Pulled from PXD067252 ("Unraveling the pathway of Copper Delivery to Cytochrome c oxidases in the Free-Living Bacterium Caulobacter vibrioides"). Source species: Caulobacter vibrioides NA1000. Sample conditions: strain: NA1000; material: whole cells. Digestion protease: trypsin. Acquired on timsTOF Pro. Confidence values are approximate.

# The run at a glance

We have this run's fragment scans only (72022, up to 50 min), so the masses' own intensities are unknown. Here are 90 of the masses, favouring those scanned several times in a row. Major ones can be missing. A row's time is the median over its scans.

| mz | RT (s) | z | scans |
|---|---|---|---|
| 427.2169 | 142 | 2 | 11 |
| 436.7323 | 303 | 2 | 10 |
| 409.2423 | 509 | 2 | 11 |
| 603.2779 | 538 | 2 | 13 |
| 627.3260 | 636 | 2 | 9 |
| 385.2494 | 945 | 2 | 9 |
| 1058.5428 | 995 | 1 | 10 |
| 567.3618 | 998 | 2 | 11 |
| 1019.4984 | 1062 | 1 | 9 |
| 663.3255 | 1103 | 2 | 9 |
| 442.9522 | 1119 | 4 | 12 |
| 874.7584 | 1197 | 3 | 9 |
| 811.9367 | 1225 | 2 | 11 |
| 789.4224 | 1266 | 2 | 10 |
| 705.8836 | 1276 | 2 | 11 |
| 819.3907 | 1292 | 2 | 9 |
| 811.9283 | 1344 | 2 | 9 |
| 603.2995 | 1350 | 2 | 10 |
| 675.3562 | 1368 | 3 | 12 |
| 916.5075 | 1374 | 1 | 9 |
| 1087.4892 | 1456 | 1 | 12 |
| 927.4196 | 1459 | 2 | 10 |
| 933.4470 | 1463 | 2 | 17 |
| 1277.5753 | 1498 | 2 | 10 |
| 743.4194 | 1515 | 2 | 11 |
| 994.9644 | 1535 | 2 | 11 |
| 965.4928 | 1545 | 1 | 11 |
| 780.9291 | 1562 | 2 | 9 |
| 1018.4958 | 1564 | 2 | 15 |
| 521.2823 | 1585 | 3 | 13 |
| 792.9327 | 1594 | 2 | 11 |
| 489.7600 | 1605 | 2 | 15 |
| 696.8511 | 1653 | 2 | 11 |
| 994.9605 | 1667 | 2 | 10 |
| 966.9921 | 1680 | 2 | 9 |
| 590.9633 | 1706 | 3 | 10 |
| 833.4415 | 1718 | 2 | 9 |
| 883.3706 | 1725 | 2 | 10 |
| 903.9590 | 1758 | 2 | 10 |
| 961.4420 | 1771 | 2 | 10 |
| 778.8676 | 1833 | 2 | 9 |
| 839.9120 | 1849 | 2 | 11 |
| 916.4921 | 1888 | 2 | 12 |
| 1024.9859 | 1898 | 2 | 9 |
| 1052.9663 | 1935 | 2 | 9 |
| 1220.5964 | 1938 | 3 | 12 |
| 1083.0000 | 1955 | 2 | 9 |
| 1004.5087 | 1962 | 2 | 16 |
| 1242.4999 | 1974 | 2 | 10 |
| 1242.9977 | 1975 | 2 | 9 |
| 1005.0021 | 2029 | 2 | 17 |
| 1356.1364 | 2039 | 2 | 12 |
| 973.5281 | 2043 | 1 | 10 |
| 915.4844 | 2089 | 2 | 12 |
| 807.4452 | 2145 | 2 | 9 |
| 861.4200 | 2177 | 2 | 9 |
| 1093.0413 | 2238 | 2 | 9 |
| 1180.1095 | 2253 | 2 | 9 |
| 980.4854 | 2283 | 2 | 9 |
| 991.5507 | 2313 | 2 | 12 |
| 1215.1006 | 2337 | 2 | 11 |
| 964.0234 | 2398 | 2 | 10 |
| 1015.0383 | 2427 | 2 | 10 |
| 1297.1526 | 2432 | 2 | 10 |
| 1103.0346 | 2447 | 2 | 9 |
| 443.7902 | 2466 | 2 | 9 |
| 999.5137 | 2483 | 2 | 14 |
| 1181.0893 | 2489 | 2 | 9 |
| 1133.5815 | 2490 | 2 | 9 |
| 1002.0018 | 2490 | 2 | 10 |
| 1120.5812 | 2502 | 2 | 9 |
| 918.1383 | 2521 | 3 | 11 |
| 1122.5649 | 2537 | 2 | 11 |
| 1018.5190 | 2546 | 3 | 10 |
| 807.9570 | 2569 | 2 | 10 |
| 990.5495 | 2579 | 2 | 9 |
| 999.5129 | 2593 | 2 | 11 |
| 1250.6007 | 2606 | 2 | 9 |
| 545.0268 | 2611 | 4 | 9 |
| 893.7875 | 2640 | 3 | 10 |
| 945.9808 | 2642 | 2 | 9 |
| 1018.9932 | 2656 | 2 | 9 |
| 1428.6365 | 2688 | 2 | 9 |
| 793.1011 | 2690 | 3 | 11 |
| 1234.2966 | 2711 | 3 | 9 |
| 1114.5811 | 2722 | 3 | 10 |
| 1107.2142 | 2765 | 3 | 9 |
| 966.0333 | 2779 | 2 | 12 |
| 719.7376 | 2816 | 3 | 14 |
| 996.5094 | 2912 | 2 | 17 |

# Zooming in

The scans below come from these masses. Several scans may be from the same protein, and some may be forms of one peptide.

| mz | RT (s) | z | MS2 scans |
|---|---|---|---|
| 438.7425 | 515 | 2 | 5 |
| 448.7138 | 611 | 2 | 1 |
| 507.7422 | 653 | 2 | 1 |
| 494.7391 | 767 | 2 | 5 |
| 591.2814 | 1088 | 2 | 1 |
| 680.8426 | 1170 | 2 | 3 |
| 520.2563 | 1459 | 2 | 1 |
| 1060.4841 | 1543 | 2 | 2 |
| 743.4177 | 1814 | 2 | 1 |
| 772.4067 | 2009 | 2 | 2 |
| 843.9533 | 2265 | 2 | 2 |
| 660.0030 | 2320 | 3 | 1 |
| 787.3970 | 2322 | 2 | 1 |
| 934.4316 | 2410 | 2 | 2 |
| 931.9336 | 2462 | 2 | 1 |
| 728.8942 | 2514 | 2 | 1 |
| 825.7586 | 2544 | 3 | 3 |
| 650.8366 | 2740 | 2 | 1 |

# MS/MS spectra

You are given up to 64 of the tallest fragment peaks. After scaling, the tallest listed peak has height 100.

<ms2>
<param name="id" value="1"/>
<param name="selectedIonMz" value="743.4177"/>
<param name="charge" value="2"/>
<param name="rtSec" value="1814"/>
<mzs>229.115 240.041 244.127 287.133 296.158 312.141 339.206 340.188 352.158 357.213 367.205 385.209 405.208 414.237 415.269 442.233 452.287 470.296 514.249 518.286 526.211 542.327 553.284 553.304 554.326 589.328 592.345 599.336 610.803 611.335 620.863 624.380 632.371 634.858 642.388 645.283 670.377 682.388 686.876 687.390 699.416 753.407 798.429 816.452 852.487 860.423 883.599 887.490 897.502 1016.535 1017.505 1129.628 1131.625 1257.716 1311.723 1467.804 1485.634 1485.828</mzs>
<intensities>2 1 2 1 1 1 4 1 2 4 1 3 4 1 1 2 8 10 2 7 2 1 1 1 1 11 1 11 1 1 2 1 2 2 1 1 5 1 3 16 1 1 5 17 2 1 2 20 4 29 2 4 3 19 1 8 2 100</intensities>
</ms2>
Proposed peptides:
1. LDKLEAQVALTER - almost certain
Source protein: Methyltransferase (CCNA_01748, A0A0H3C8W5)
Fragment annotation: 1485.828 p; 1016.535 y(9); 887.490 y(8); 1257.716 y(11); 816.452 y(7); 599.336 b(5); 589.328 y(5); 470.296 b(4); 452.287 b(4)-H2O; 518.286 y(4); 798.429 b(7); 670.377 b(6); 1129.628 y(10); 339.206 b(3)-H2O; 405.208 y(3); 897.502 b(8); 357.213 b(3); 686.876 y(12)^2; 229.115 b(2); 244.127 internal-DK; 340.188 b(3)-NH3; 1311.723 b(12); 287.133 y(2)-NH3

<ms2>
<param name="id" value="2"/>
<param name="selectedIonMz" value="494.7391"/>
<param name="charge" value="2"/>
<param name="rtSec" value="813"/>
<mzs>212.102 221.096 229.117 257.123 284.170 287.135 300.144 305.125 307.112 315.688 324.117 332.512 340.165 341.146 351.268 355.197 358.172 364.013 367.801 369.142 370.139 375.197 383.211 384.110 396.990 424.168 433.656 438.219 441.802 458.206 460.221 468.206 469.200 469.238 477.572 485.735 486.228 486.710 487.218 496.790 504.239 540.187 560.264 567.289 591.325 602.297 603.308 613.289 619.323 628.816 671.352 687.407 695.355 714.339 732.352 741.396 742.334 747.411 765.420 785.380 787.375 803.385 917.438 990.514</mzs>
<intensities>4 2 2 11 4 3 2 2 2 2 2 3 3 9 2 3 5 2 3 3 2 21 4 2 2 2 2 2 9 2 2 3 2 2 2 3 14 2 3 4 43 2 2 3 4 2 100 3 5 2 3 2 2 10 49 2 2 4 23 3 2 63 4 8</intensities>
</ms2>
Proposed peptides:
1. ANAEVEAER - almost certain
Source protein: Methyl-accepting chemotaxis protein (CCNA_00348, A0A0H3C535)
Fragment annotation: 603.308 y(5); 803.385 y(7); 732.352 y(6); 504.239 y(4); 375.197 y(3); 486.228 p-NH3^2; 257.123 b(3); 714.339 y(6)-H2O; 358.172 y(3)-NH3; 287.135 y(2)-NH3; 369.142 b(4)-NH3; 485.735 p-H2O^2; 785.380 y(7)-H2O; 487.218 y(4)-NH3; 468.206 b(5)-NH3; 229.117 internal-EV

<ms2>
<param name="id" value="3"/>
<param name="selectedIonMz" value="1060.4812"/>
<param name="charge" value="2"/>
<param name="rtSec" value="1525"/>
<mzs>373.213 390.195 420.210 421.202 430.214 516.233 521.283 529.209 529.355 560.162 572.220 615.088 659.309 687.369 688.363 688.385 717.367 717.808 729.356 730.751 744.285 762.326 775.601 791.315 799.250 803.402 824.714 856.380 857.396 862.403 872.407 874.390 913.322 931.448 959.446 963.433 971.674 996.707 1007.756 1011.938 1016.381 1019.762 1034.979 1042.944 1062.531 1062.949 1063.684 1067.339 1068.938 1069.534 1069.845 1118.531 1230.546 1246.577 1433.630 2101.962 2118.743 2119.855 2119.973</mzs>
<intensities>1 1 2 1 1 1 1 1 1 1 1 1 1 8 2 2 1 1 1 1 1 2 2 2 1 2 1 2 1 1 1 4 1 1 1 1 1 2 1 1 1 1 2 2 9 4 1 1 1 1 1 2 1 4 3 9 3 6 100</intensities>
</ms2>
Proposed peptides:
1. GGGNSDTATIQSTAGDPGLN[Deamidated]SAK - less likely
Source protein: Outer membrane pilus secretion channel CpaC (cpaC, A0A0H3CC36), if the peptide is right
Fragment annotation: 2119.973 p; 687.369 y(7); 1246.577 y(13); 874.390 b(10); 1433.630 b(16); 420.210 y(4); 1118.531 y(12); 856.380 b(10)-H2O; 744.285 b(9)-NH3

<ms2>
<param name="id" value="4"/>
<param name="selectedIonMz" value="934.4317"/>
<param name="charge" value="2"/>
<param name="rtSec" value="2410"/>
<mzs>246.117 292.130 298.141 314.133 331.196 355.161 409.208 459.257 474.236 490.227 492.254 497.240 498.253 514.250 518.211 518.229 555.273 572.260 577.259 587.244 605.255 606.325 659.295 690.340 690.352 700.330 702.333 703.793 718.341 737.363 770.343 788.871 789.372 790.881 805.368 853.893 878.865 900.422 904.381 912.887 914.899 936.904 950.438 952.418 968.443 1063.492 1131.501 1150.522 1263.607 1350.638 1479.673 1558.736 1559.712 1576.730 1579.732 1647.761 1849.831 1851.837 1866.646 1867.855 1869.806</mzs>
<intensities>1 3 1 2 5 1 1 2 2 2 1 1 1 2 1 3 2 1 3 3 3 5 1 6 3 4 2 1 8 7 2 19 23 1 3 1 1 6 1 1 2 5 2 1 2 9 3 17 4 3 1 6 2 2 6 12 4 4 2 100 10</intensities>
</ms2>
Proposed peptides:
1. YGAPESLSYYMFQSPK - almost certain
Source protein: Lysine--tRNA ligase (lysS, B8GXH3)
Fragment annotation: 1867.855 p; 789.372 y(13)^2+i; 788.871 y(13)^2; 1150.522 y(9); 1647.761 y(14); 1063.492 y(8); 718.341 b(7); 737.363 y(6); 900.422 y(7); 1558.736 y(13)-H2O; 331.196 y(3); 606.325 y(5); 700.330 b(7)-H2O; 1263.607 y(10); 587.244 b(6)-H2O; 605.255 b(6); 1350.638 y(11); 577.259 a(6); 292.130 b(3); 805.368 b(8); 518.229 b(5); 1131.501 b(10); 514.250 internal-PESLS; 314.133 internal-PES; 950.438 b(9)-H2O; 968.443 b(9); 1576.730 y(13); 1559.712 y(13)-NH3; 490.227 a(5); 459.257 y(4); 1479.673 y(12); 355.161 internal-GAPE; 298.141 internal-APE

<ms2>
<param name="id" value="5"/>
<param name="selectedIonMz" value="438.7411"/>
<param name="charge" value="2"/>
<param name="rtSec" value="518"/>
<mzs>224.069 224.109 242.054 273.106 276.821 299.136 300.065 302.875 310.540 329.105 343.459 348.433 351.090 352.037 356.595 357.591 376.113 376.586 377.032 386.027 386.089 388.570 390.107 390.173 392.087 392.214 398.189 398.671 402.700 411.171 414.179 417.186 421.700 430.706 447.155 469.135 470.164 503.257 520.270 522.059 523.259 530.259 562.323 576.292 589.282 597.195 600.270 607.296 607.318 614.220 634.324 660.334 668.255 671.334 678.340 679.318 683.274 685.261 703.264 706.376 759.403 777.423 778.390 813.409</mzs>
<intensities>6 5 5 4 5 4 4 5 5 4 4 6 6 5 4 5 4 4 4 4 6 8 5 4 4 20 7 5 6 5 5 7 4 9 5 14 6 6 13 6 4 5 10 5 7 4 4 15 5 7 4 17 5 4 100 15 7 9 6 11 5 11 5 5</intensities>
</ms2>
Proposed peptides:
1. VVASQGTSK - almost certain
Source protein: Methyl-accepting chemotaxis protein (CCNA_00348, A0A0H3C535)
Fragment annotation: 678.340 y(7); 392.214 y(4); 660.334 y(7)-H2O; 607.296 y(6); 520.270 y(5); 777.423 y(8); 759.403 y(8)-H2O

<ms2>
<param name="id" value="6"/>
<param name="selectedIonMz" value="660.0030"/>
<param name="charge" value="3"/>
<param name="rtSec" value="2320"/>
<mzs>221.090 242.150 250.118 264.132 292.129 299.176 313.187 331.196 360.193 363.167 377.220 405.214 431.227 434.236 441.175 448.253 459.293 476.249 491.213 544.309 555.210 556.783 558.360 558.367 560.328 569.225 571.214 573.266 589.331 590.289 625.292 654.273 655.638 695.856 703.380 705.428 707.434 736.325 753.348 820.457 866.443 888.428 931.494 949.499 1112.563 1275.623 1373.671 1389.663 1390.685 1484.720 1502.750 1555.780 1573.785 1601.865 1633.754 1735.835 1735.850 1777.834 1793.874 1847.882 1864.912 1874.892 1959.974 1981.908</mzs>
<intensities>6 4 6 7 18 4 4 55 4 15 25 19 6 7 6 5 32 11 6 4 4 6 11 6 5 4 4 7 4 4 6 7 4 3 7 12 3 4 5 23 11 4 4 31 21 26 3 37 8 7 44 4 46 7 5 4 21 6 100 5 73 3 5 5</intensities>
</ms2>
Proposed peptides:
1. LAGYAINYYEDFVKPSK - almost certain
Source protein: Lysine--tRNA ligase (lysS, B8GXH3)
Fragment annotation: 1793.874 y(15); 1864.912 y(16); 331.196 y(3); 1573.785 y(13); 1502.750 y(12); 1389.663 y(11); 459.293 y(4); 949.499 y(8); 1275.623 y(10); 377.220 a(4); 820.457 y(7); 1112.563 y(9); 405.214 b(4); 292.129 internal-AGY; 363.167 internal-AGYA; 705.428 y(6); 558.360 y(5); 476.249 b(5); 866.443 b(8); 703.380 b(7); 441.175 internal-NYY; 556.783 y(9)^2; 221.090 internal-GY; 491.213 internal-EDFV; 448.253 a(5); 1847.882 y(16)-NH3; 242.150 b(3); 888.428 y(15)-H2O^2; 313.187 y(3)-H2O; 555.210 internal-YEDF; 931.494 y(8)-H2O; 589.331 b(6); 1555.780 y(13)-H2O

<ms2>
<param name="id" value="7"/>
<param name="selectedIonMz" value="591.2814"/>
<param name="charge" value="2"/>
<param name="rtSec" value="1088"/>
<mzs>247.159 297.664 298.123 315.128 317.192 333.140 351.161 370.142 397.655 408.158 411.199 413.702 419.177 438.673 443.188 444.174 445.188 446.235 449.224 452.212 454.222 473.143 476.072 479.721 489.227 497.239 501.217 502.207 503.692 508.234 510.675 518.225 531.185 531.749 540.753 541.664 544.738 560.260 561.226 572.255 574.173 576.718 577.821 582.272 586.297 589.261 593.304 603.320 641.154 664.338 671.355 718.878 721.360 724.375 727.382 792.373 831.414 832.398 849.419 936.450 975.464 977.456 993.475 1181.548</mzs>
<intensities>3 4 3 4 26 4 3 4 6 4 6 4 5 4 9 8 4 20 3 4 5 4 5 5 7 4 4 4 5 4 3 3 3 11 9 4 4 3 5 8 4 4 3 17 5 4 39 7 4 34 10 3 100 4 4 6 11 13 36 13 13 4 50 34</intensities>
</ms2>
Proposed peptides:
1. TSGSQGAFEAAR - almost certain
Source protein: Glutamate 5-kinase (proB, B8GYI6)
Fragment annotation: 721.360 y(7); 993.475 y(10); 593.304 y(5); 849.419 y(8); 664.338 y(6); 1181.548 p; 317.192 y(3); 446.235 y(4); 582.272 p-H2O^2; 936.450 y(9); 832.398 y(8)-NH3; 975.464 y(10)-H2O; 831.414 y(8)-H2O; 531.749 y(11)-H2O^2; 443.188 b(5)-H2O; 540.753 y(11)^2; 444.174 b(5)-NH3; 589.261 b(7); 497.239 y(10)^2; 333.140 b(4); 315.128 b(4)-H2O; 518.225 b(6)

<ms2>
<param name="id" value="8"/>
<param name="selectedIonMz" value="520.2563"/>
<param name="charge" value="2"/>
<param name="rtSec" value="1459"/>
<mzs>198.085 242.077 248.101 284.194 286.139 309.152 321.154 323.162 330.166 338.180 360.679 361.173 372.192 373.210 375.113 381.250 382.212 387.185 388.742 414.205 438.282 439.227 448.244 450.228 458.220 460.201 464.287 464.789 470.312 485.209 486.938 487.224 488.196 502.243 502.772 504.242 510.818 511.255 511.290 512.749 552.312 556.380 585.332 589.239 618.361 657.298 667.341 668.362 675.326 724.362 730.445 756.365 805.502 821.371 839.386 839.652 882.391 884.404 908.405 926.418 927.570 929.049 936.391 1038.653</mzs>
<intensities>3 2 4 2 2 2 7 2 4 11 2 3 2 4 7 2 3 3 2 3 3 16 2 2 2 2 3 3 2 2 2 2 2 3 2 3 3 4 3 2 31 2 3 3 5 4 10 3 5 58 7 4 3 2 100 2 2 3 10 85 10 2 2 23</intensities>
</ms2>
Proposed peptides:
1. LSDGDLTYR - almost certain
Source protein: Methyl-accepting chemotaxis protein (CCNA_00348, A0A0H3C535)
Fragment annotation: 839.386 y(7); 926.418 y(8); 724.362 y(6); 552.312 y(4); 439.227 y(3); 338.180 y(2); 667.341 y(5); 908.405 y(8)-H2O; 321.154 y(2)-NH3; 375.113 internal-SDGD; 330.166 internal-DLT; 511.255 p-H2O^2; 387.185 internal-GDLT; 821.371 y(7)-H2O; 286.139 internal-GDL; 488.196 b(5); 460.201 a(5)

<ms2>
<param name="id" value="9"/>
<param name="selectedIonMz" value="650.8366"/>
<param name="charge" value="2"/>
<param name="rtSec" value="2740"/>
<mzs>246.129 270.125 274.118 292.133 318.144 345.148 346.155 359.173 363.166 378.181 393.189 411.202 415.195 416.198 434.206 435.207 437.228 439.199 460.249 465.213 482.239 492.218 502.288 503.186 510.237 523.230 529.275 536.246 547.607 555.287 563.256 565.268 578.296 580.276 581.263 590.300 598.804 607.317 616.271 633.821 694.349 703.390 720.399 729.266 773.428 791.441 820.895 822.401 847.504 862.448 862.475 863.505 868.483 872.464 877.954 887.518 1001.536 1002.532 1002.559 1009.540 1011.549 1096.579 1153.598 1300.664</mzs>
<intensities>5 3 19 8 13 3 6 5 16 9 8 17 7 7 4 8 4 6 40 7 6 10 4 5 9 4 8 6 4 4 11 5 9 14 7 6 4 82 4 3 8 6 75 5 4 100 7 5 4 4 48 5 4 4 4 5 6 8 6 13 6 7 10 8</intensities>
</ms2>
Proposed peptides:
1. FGSFAAIFGIDR - almost certain
Source protein: Lysine--tRNA ligase (lysS, B8GXH3)
Fragment annotation: 791.441 y(7); 607.317 y(5); 720.399 y(6); 862.475 y(8); 460.249 y(4); 274.118 b(3)-H2O; 411.202 a(4); 363.166 internal-GSFA; 1009.540 y(9); 563.256 b(6)-H2O; 492.218 b(5)-H2O; 1153.598 y(11); 510.237 b(5); 1300.664 p; 694.349 b(7); 292.133 b(3); 581.263 b(6); 1096.579 y(10); 703.390 y(6)-NH3; 1011.549 b(10); 482.239 a(5); 439.199 b(4); 590.300 y(5)-NH3; 773.428 y(7)-H2O

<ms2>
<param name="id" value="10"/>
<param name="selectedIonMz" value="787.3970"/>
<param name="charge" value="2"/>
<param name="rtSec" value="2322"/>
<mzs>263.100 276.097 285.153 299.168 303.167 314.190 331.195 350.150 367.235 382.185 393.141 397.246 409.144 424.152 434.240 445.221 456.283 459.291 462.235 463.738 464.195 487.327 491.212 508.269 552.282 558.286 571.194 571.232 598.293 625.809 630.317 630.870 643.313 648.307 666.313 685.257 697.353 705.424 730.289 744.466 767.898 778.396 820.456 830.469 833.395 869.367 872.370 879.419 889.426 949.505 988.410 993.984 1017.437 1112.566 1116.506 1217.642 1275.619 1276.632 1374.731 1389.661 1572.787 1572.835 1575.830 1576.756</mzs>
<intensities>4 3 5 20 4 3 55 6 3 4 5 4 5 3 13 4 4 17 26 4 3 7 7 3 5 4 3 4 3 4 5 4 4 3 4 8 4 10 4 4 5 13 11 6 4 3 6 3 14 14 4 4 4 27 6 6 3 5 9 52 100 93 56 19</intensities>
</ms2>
Against scan 6, this peptide measures about 404.21 Da lighter. Recurring here: scan 6's y(3), y(4), y(6), y(7), y(8), y(9), y(10) and y(11). Shifted by that mass: scan 6's b(7) to 299.168 (b(3) here), b(8) to 462.235 (b(4) here).
Proposed peptides:
1. AINYYEDFVKPSK - almost certain
Source protein: Lysine--tRNA ligase (lysS, B8GXH3)
Fragment annotation: 331.195 y(3); 1389.661 y(11); 1112.566 y(9); 462.235 b(4); 299.168 b(3); 459.291 y(4); 949.505 y(8); 778.396 p-H2O^2; 434.240 a(4); 820.456 y(7); 705.424 y(6); 491.212 internal-EDFV; 1276.632 y(10)+i; 869.367 b(7); 1275.619 y(10)

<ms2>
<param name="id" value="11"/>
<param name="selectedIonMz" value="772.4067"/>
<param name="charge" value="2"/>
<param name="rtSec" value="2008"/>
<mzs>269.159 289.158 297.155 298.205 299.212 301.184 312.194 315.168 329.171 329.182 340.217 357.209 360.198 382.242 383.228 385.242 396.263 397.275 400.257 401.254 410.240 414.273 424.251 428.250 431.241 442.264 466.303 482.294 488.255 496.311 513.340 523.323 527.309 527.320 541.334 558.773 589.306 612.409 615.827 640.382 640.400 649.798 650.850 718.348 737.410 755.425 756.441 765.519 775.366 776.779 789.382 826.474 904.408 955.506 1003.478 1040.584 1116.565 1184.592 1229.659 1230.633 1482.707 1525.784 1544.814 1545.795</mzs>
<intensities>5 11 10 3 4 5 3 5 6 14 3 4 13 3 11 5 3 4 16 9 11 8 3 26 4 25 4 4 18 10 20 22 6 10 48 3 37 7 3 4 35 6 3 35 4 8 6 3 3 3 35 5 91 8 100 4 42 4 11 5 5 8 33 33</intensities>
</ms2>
Proposed peptides:
1. VGSALLVDAETGAANR - almost certain
Source protein: Glutamate 5-kinase (proB, B8GYI6)
Fragment annotation: 1003.478 y(10); 904.408 y(9); 541.334 b(6); 1116.565 y(11); 589.306 y(6); 718.348 y(7); 640.400 b(7); 789.382 y(8); 428.250 b(5); 523.323 b(6)-H2O; 513.340 a(6); 488.255 y(5); 400.257 a(5); 329.182 internal-GSAL; 360.198 y(3); 1229.659 y(12); 289.158 y(2); 410.240 b(5)-H2O; 297.155 b(4)-H2O; 955.506 b(10); 755.425 b(8); 612.409 a(7); 826.474 b(9); 315.168 b(4); 385.242 internal-SALL; 431.241 y(4); 737.410 b(8)-H2O; 650.850 y(13)^2

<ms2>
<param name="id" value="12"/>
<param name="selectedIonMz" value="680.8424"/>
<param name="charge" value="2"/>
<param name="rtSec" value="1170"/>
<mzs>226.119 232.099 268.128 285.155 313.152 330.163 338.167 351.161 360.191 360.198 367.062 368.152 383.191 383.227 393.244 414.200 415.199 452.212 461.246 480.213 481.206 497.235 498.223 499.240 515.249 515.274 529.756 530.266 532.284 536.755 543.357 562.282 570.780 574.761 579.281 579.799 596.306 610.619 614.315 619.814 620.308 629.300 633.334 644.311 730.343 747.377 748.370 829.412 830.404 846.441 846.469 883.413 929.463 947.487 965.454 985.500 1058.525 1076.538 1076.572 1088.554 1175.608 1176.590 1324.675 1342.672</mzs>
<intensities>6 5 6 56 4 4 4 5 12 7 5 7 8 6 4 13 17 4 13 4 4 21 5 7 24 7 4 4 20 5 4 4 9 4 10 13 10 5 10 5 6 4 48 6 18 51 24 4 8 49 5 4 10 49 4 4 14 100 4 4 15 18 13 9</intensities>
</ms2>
Proposed peptides: unidentified

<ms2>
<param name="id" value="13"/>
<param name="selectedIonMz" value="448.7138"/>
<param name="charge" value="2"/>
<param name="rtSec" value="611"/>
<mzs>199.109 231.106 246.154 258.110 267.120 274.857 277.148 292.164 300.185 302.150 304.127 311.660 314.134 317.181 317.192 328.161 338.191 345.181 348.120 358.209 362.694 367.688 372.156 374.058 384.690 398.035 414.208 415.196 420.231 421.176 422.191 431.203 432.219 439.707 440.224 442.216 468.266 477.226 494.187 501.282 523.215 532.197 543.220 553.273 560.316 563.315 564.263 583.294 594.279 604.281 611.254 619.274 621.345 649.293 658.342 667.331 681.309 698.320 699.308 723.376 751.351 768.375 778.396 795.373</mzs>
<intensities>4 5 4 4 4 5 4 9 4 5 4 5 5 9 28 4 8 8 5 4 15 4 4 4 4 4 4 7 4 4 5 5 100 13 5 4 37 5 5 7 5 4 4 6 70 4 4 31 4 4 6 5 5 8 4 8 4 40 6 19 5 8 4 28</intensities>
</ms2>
Proposed peptides:
1. TPDDGHVR - almost certain
Source protein: ABC transporter ATP-binding protein (CCNA_02404, A0A0H3C8Z9)
Fragment annotation: 698.320 y(6); 468.266 y(4); 583.294 y(5); 795.373 y(7); 439.707 p-H2O^2; 314.134 b(3); 199.109 b(2)
Probably mixed in: GDYKDAAR, 2+, precursor 448.22. Ions: 246.154 y(2); 317.192 y(3); 432.219 y(4); 560.316 y(5); 723.376 y(6)

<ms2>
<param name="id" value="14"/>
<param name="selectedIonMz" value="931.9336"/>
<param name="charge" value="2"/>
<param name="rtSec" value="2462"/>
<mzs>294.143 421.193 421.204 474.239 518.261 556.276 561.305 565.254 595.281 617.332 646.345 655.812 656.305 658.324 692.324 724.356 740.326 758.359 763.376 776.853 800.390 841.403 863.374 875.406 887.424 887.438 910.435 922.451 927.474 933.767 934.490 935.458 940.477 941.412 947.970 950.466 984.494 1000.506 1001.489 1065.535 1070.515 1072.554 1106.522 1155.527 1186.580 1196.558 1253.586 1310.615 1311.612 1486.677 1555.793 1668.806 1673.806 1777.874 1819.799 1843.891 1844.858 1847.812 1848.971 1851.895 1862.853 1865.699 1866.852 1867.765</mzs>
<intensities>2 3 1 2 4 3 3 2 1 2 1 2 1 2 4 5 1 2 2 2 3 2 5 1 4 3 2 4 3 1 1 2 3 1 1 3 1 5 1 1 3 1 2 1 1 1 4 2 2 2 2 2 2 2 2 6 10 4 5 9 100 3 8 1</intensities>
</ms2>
Proposed peptides:
1. NPVYHFEIPVMDMDR - highly likely
Source protein: Glyoxalase family protein (CCNA_01911, A0A0H3CAM2)
Fragment annotation: 1000.506 b(8); 863.374 y(7); 887.424 b(7); 421.193 y(3); 655.812 b(11)-NH3^2; 1310.615 b(11)-NH3; 1311.612 b(11)-NH3+i; 758.359 b(6); 294.143 b(3)-NH3; 776.853 y(12)^2; 474.239 b(4)

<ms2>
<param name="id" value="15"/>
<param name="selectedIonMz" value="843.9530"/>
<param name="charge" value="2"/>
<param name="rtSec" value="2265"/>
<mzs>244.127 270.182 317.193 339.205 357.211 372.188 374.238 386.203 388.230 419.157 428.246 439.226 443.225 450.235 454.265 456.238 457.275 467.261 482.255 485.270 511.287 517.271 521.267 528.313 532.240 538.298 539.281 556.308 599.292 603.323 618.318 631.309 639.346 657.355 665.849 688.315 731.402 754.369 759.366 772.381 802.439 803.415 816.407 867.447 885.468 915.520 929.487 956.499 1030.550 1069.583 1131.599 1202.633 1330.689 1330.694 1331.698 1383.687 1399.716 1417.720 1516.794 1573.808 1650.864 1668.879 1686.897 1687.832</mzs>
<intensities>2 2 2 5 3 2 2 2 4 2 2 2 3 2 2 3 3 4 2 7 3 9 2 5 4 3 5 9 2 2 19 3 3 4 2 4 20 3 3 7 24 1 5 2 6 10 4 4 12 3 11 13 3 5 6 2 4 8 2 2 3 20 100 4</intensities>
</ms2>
Proposed peptides:
1. LGVSQATDLALTEAAAR - almost certain
Source protein: Methyltransferase (CCNA_01748, A0A0H3C8W5)
Fragment annotation: 1686.897 p; 802.439 y(8); 731.402 y(7); 618.318 y(6); 1202.633 y(12); 1030.550 y(10); 1131.599 y(11); 915.520 y(9); 517.271 y(5); 556.308 b(6); 1417.720 y(14); 772.381 b(8); 485.270 b(5); 1331.698 y(13)+i; 885.468 b(9); 539.281 b(6)-NH3; 339.205 b(4)-H2O; 1330.694 y(13); 528.313 a(6); 657.355 b(7); 1399.716 y(14)-H2O; 467.261 b(5)-H2O; 956.499 b(10); 388.230 y(4); 1069.583 b(11); 457.275 a(5); 639.346 b(7)-H2O; 538.298 b(6)-H2O; 357.211 b(4); 754.369 b(8)-H2O; 317.193 y(3); 1516.794 y(15); 1573.808 y(16); 386.203 internal-VSQA; 665.849 y(13)^2; 372.188 internal-GVSQ; 867.447 b(9)-H2O; 244.127 internal-GVS; 270.182 b(3)
Probably mixed in: TGMELVQIKPGEGISE, 2+, precursor 844.43. Ions: 419.157 b(4); 532.240 b(5); 631.309 b(6); 688.315 y(7); 759.366 b(7); 816.407 y(8); 929.487 y(9)

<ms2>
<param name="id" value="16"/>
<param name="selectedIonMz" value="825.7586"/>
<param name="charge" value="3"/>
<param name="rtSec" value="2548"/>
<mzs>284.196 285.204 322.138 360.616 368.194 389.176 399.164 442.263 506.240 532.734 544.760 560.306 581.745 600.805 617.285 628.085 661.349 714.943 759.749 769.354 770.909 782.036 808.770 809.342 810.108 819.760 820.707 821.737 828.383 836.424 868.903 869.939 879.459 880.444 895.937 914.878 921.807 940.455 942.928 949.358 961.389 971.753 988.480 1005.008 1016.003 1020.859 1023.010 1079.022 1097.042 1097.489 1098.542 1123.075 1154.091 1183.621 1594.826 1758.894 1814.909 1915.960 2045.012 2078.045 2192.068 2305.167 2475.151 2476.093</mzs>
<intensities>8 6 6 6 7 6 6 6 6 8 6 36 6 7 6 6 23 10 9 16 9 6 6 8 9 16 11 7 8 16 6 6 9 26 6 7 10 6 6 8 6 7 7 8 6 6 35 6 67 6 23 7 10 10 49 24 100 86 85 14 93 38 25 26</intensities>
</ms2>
Proposed peptides:
1. AVIFETGYGPSGLPHLGTFGEVAR - highly likely
Source protein: Lysine--tRNA ligase (lysS, B8GXH3)
Fragment annotation: 1814.909 y(18); 2192.068 y(21); 1915.960 y(19); 2045.012 y(20); 1594.826 y(16); 2305.167 y(22); 560.306 b(5); 1023.010 y(20)^2; 661.349 b(6); 836.424 y(8); 819.760 p-H2O^3; 1183.621 y(11); 879.459 y(17)^2; 284.196 b(3); 322.138 internal-TGY

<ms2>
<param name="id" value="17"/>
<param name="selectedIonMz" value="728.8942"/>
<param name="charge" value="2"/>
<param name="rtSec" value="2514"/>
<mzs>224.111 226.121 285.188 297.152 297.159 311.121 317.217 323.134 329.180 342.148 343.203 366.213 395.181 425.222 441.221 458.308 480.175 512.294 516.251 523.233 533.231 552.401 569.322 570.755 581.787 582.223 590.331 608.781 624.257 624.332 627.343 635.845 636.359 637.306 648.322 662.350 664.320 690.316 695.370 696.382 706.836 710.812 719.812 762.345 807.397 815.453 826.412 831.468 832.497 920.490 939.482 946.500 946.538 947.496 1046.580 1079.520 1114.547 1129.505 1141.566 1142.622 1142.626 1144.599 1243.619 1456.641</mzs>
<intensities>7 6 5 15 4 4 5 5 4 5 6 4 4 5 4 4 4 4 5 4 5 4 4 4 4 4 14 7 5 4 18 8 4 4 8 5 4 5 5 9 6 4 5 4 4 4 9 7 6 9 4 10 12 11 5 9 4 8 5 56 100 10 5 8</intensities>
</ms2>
Proposed peptides:
1. VSQPVDQLAAMLGK - highly likely
Source protein: Outer membrane pilus secretion channel CpaC (cpaC, A0A0H3CC36)
Fragment annotation: 1142.622 y(11); 590.331 y(6); 947.496 y(9)+i; 946.500 y(9); 635.845 y(12)^2; 831.468 y(8); 317.217 y(3); 624.332 internal-PVDQLA; 297.159 b(3)-H2O

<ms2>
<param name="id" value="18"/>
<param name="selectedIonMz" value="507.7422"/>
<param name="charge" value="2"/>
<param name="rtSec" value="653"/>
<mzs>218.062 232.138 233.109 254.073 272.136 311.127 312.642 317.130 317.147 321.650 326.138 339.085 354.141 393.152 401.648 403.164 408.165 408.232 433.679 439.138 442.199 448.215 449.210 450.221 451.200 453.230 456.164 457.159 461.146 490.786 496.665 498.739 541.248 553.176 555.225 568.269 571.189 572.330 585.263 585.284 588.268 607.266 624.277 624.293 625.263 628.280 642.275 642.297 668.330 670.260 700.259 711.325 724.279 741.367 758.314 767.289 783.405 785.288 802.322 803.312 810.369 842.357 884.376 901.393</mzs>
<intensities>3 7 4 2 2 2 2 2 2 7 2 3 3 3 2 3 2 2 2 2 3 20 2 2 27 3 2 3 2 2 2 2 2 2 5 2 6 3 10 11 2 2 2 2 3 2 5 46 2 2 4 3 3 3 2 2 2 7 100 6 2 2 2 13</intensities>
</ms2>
Proposed peptides:
1. IVC[Carbamidomethyl]GHTDGR - almost certain
Source protein: Methyltransferase (CCNA_01748, A0A0H3C8W5)
Fragment annotation: 802.322 y(7); 642.297 y(6); 451.200 y(8)^2; 448.215 y(4); 901.393 y(8); 585.284 y(5); 321.650 y(6)^2; 232.138 y(2); 785.288 y(7)-NH3; 393.152 y(7)-NH3^2; 625.263 y(6)-NH3; 354.141 internal-HTD; 442.199 y(8)-H2O^2; 498.739 p-H2O^2; 668.330 b(6); 456.164 internal-C[Carbamidomethyl]GHT; 317.130 internal-VC[Carbamidomethyl]G; 884.376 y(8)-NH3; 624.277 y(6)-H2O; 312.642 y(6)-H2O^2

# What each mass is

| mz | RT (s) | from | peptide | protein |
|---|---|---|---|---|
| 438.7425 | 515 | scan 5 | VVASQGTSK | Methyl-accepting chemotaxis protein (A0A0H3C535) |
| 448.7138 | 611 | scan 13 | TPDDGHVR | ABC transporter ATP-binding protein (A0A0H3C8Z9) |
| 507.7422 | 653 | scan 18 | IVC[Carbamidomethyl]GHTDGR | Methyltransferase (A0A0H3C8W5) |
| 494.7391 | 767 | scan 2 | ANAEVEAER | Methyl-accepting chemotaxis protein (A0A0H3C535) |
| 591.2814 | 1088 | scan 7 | TSGSQGAFEAAR | proB |
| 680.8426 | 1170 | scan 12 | unlabelled | - |
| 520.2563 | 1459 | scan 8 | LSDGDLTYR | Methyl-accepting chemotaxis protein (A0A0H3C535) |
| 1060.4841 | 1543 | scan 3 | GGGNSDTATIQSTAGDPGLN[Deamidated]SAK (only a guess) | cpaC, if the peptide is right |
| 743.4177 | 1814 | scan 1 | LDKLEAQVALTER | Methyltransferase (A0A0H3C8W5) |
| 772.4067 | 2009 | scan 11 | VGSALLVDAETGAANR | proB |
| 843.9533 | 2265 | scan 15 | LGVSQATDLALTEAAAR | Methyltransferase (A0A0H3C8W5) |
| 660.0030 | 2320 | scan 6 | LAGYAINYYEDFVKPSK | lysS |
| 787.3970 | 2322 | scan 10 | AINYYEDFVKPSK | lysS |
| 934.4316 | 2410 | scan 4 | YGAPESLSYYMFQSPK | lysS |
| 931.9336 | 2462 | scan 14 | NPVYHFEIPVMDMDR | Glyoxalase family protein (A0A0H3CAM2) |
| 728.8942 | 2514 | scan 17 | VSQPVDQLAAMLGK | cpaC |
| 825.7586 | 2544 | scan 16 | AVIFETGYGPSGLPHLGTFGEVAR | lysS |
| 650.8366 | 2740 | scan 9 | FGSFAAIFGIDR | lysS |

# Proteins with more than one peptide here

- Scans 1, 15 and 18: 3 peptides of Methyltransferase (CCNA_01748, A0A0H3C8W5). These scans cover residues 20-36, 51-63 and 89-97 of its 309 residues.
- Scans 2, 5 and 8: 3 peptides of Methyl-accepting chemotaxis protein (CCNA_00348, A0A0H3C535). These scans cover residues 72-80, 272-280 and 308-316 of its 667 residues.
- Scans 4, 6, 9, 10 and 16: 5 peptides of Lysine--tRNA ligase (lysS, B8GXH3). These scans cover residues 63-86, 337-352, 446-462 and 531-542 of its 552 residues.
- Scans 7 and 11: 2 peptides of Glutamate 5-kinase (proB, B8GYI6). These scans cover residues 2-13 and 19-34 of its 377 residues.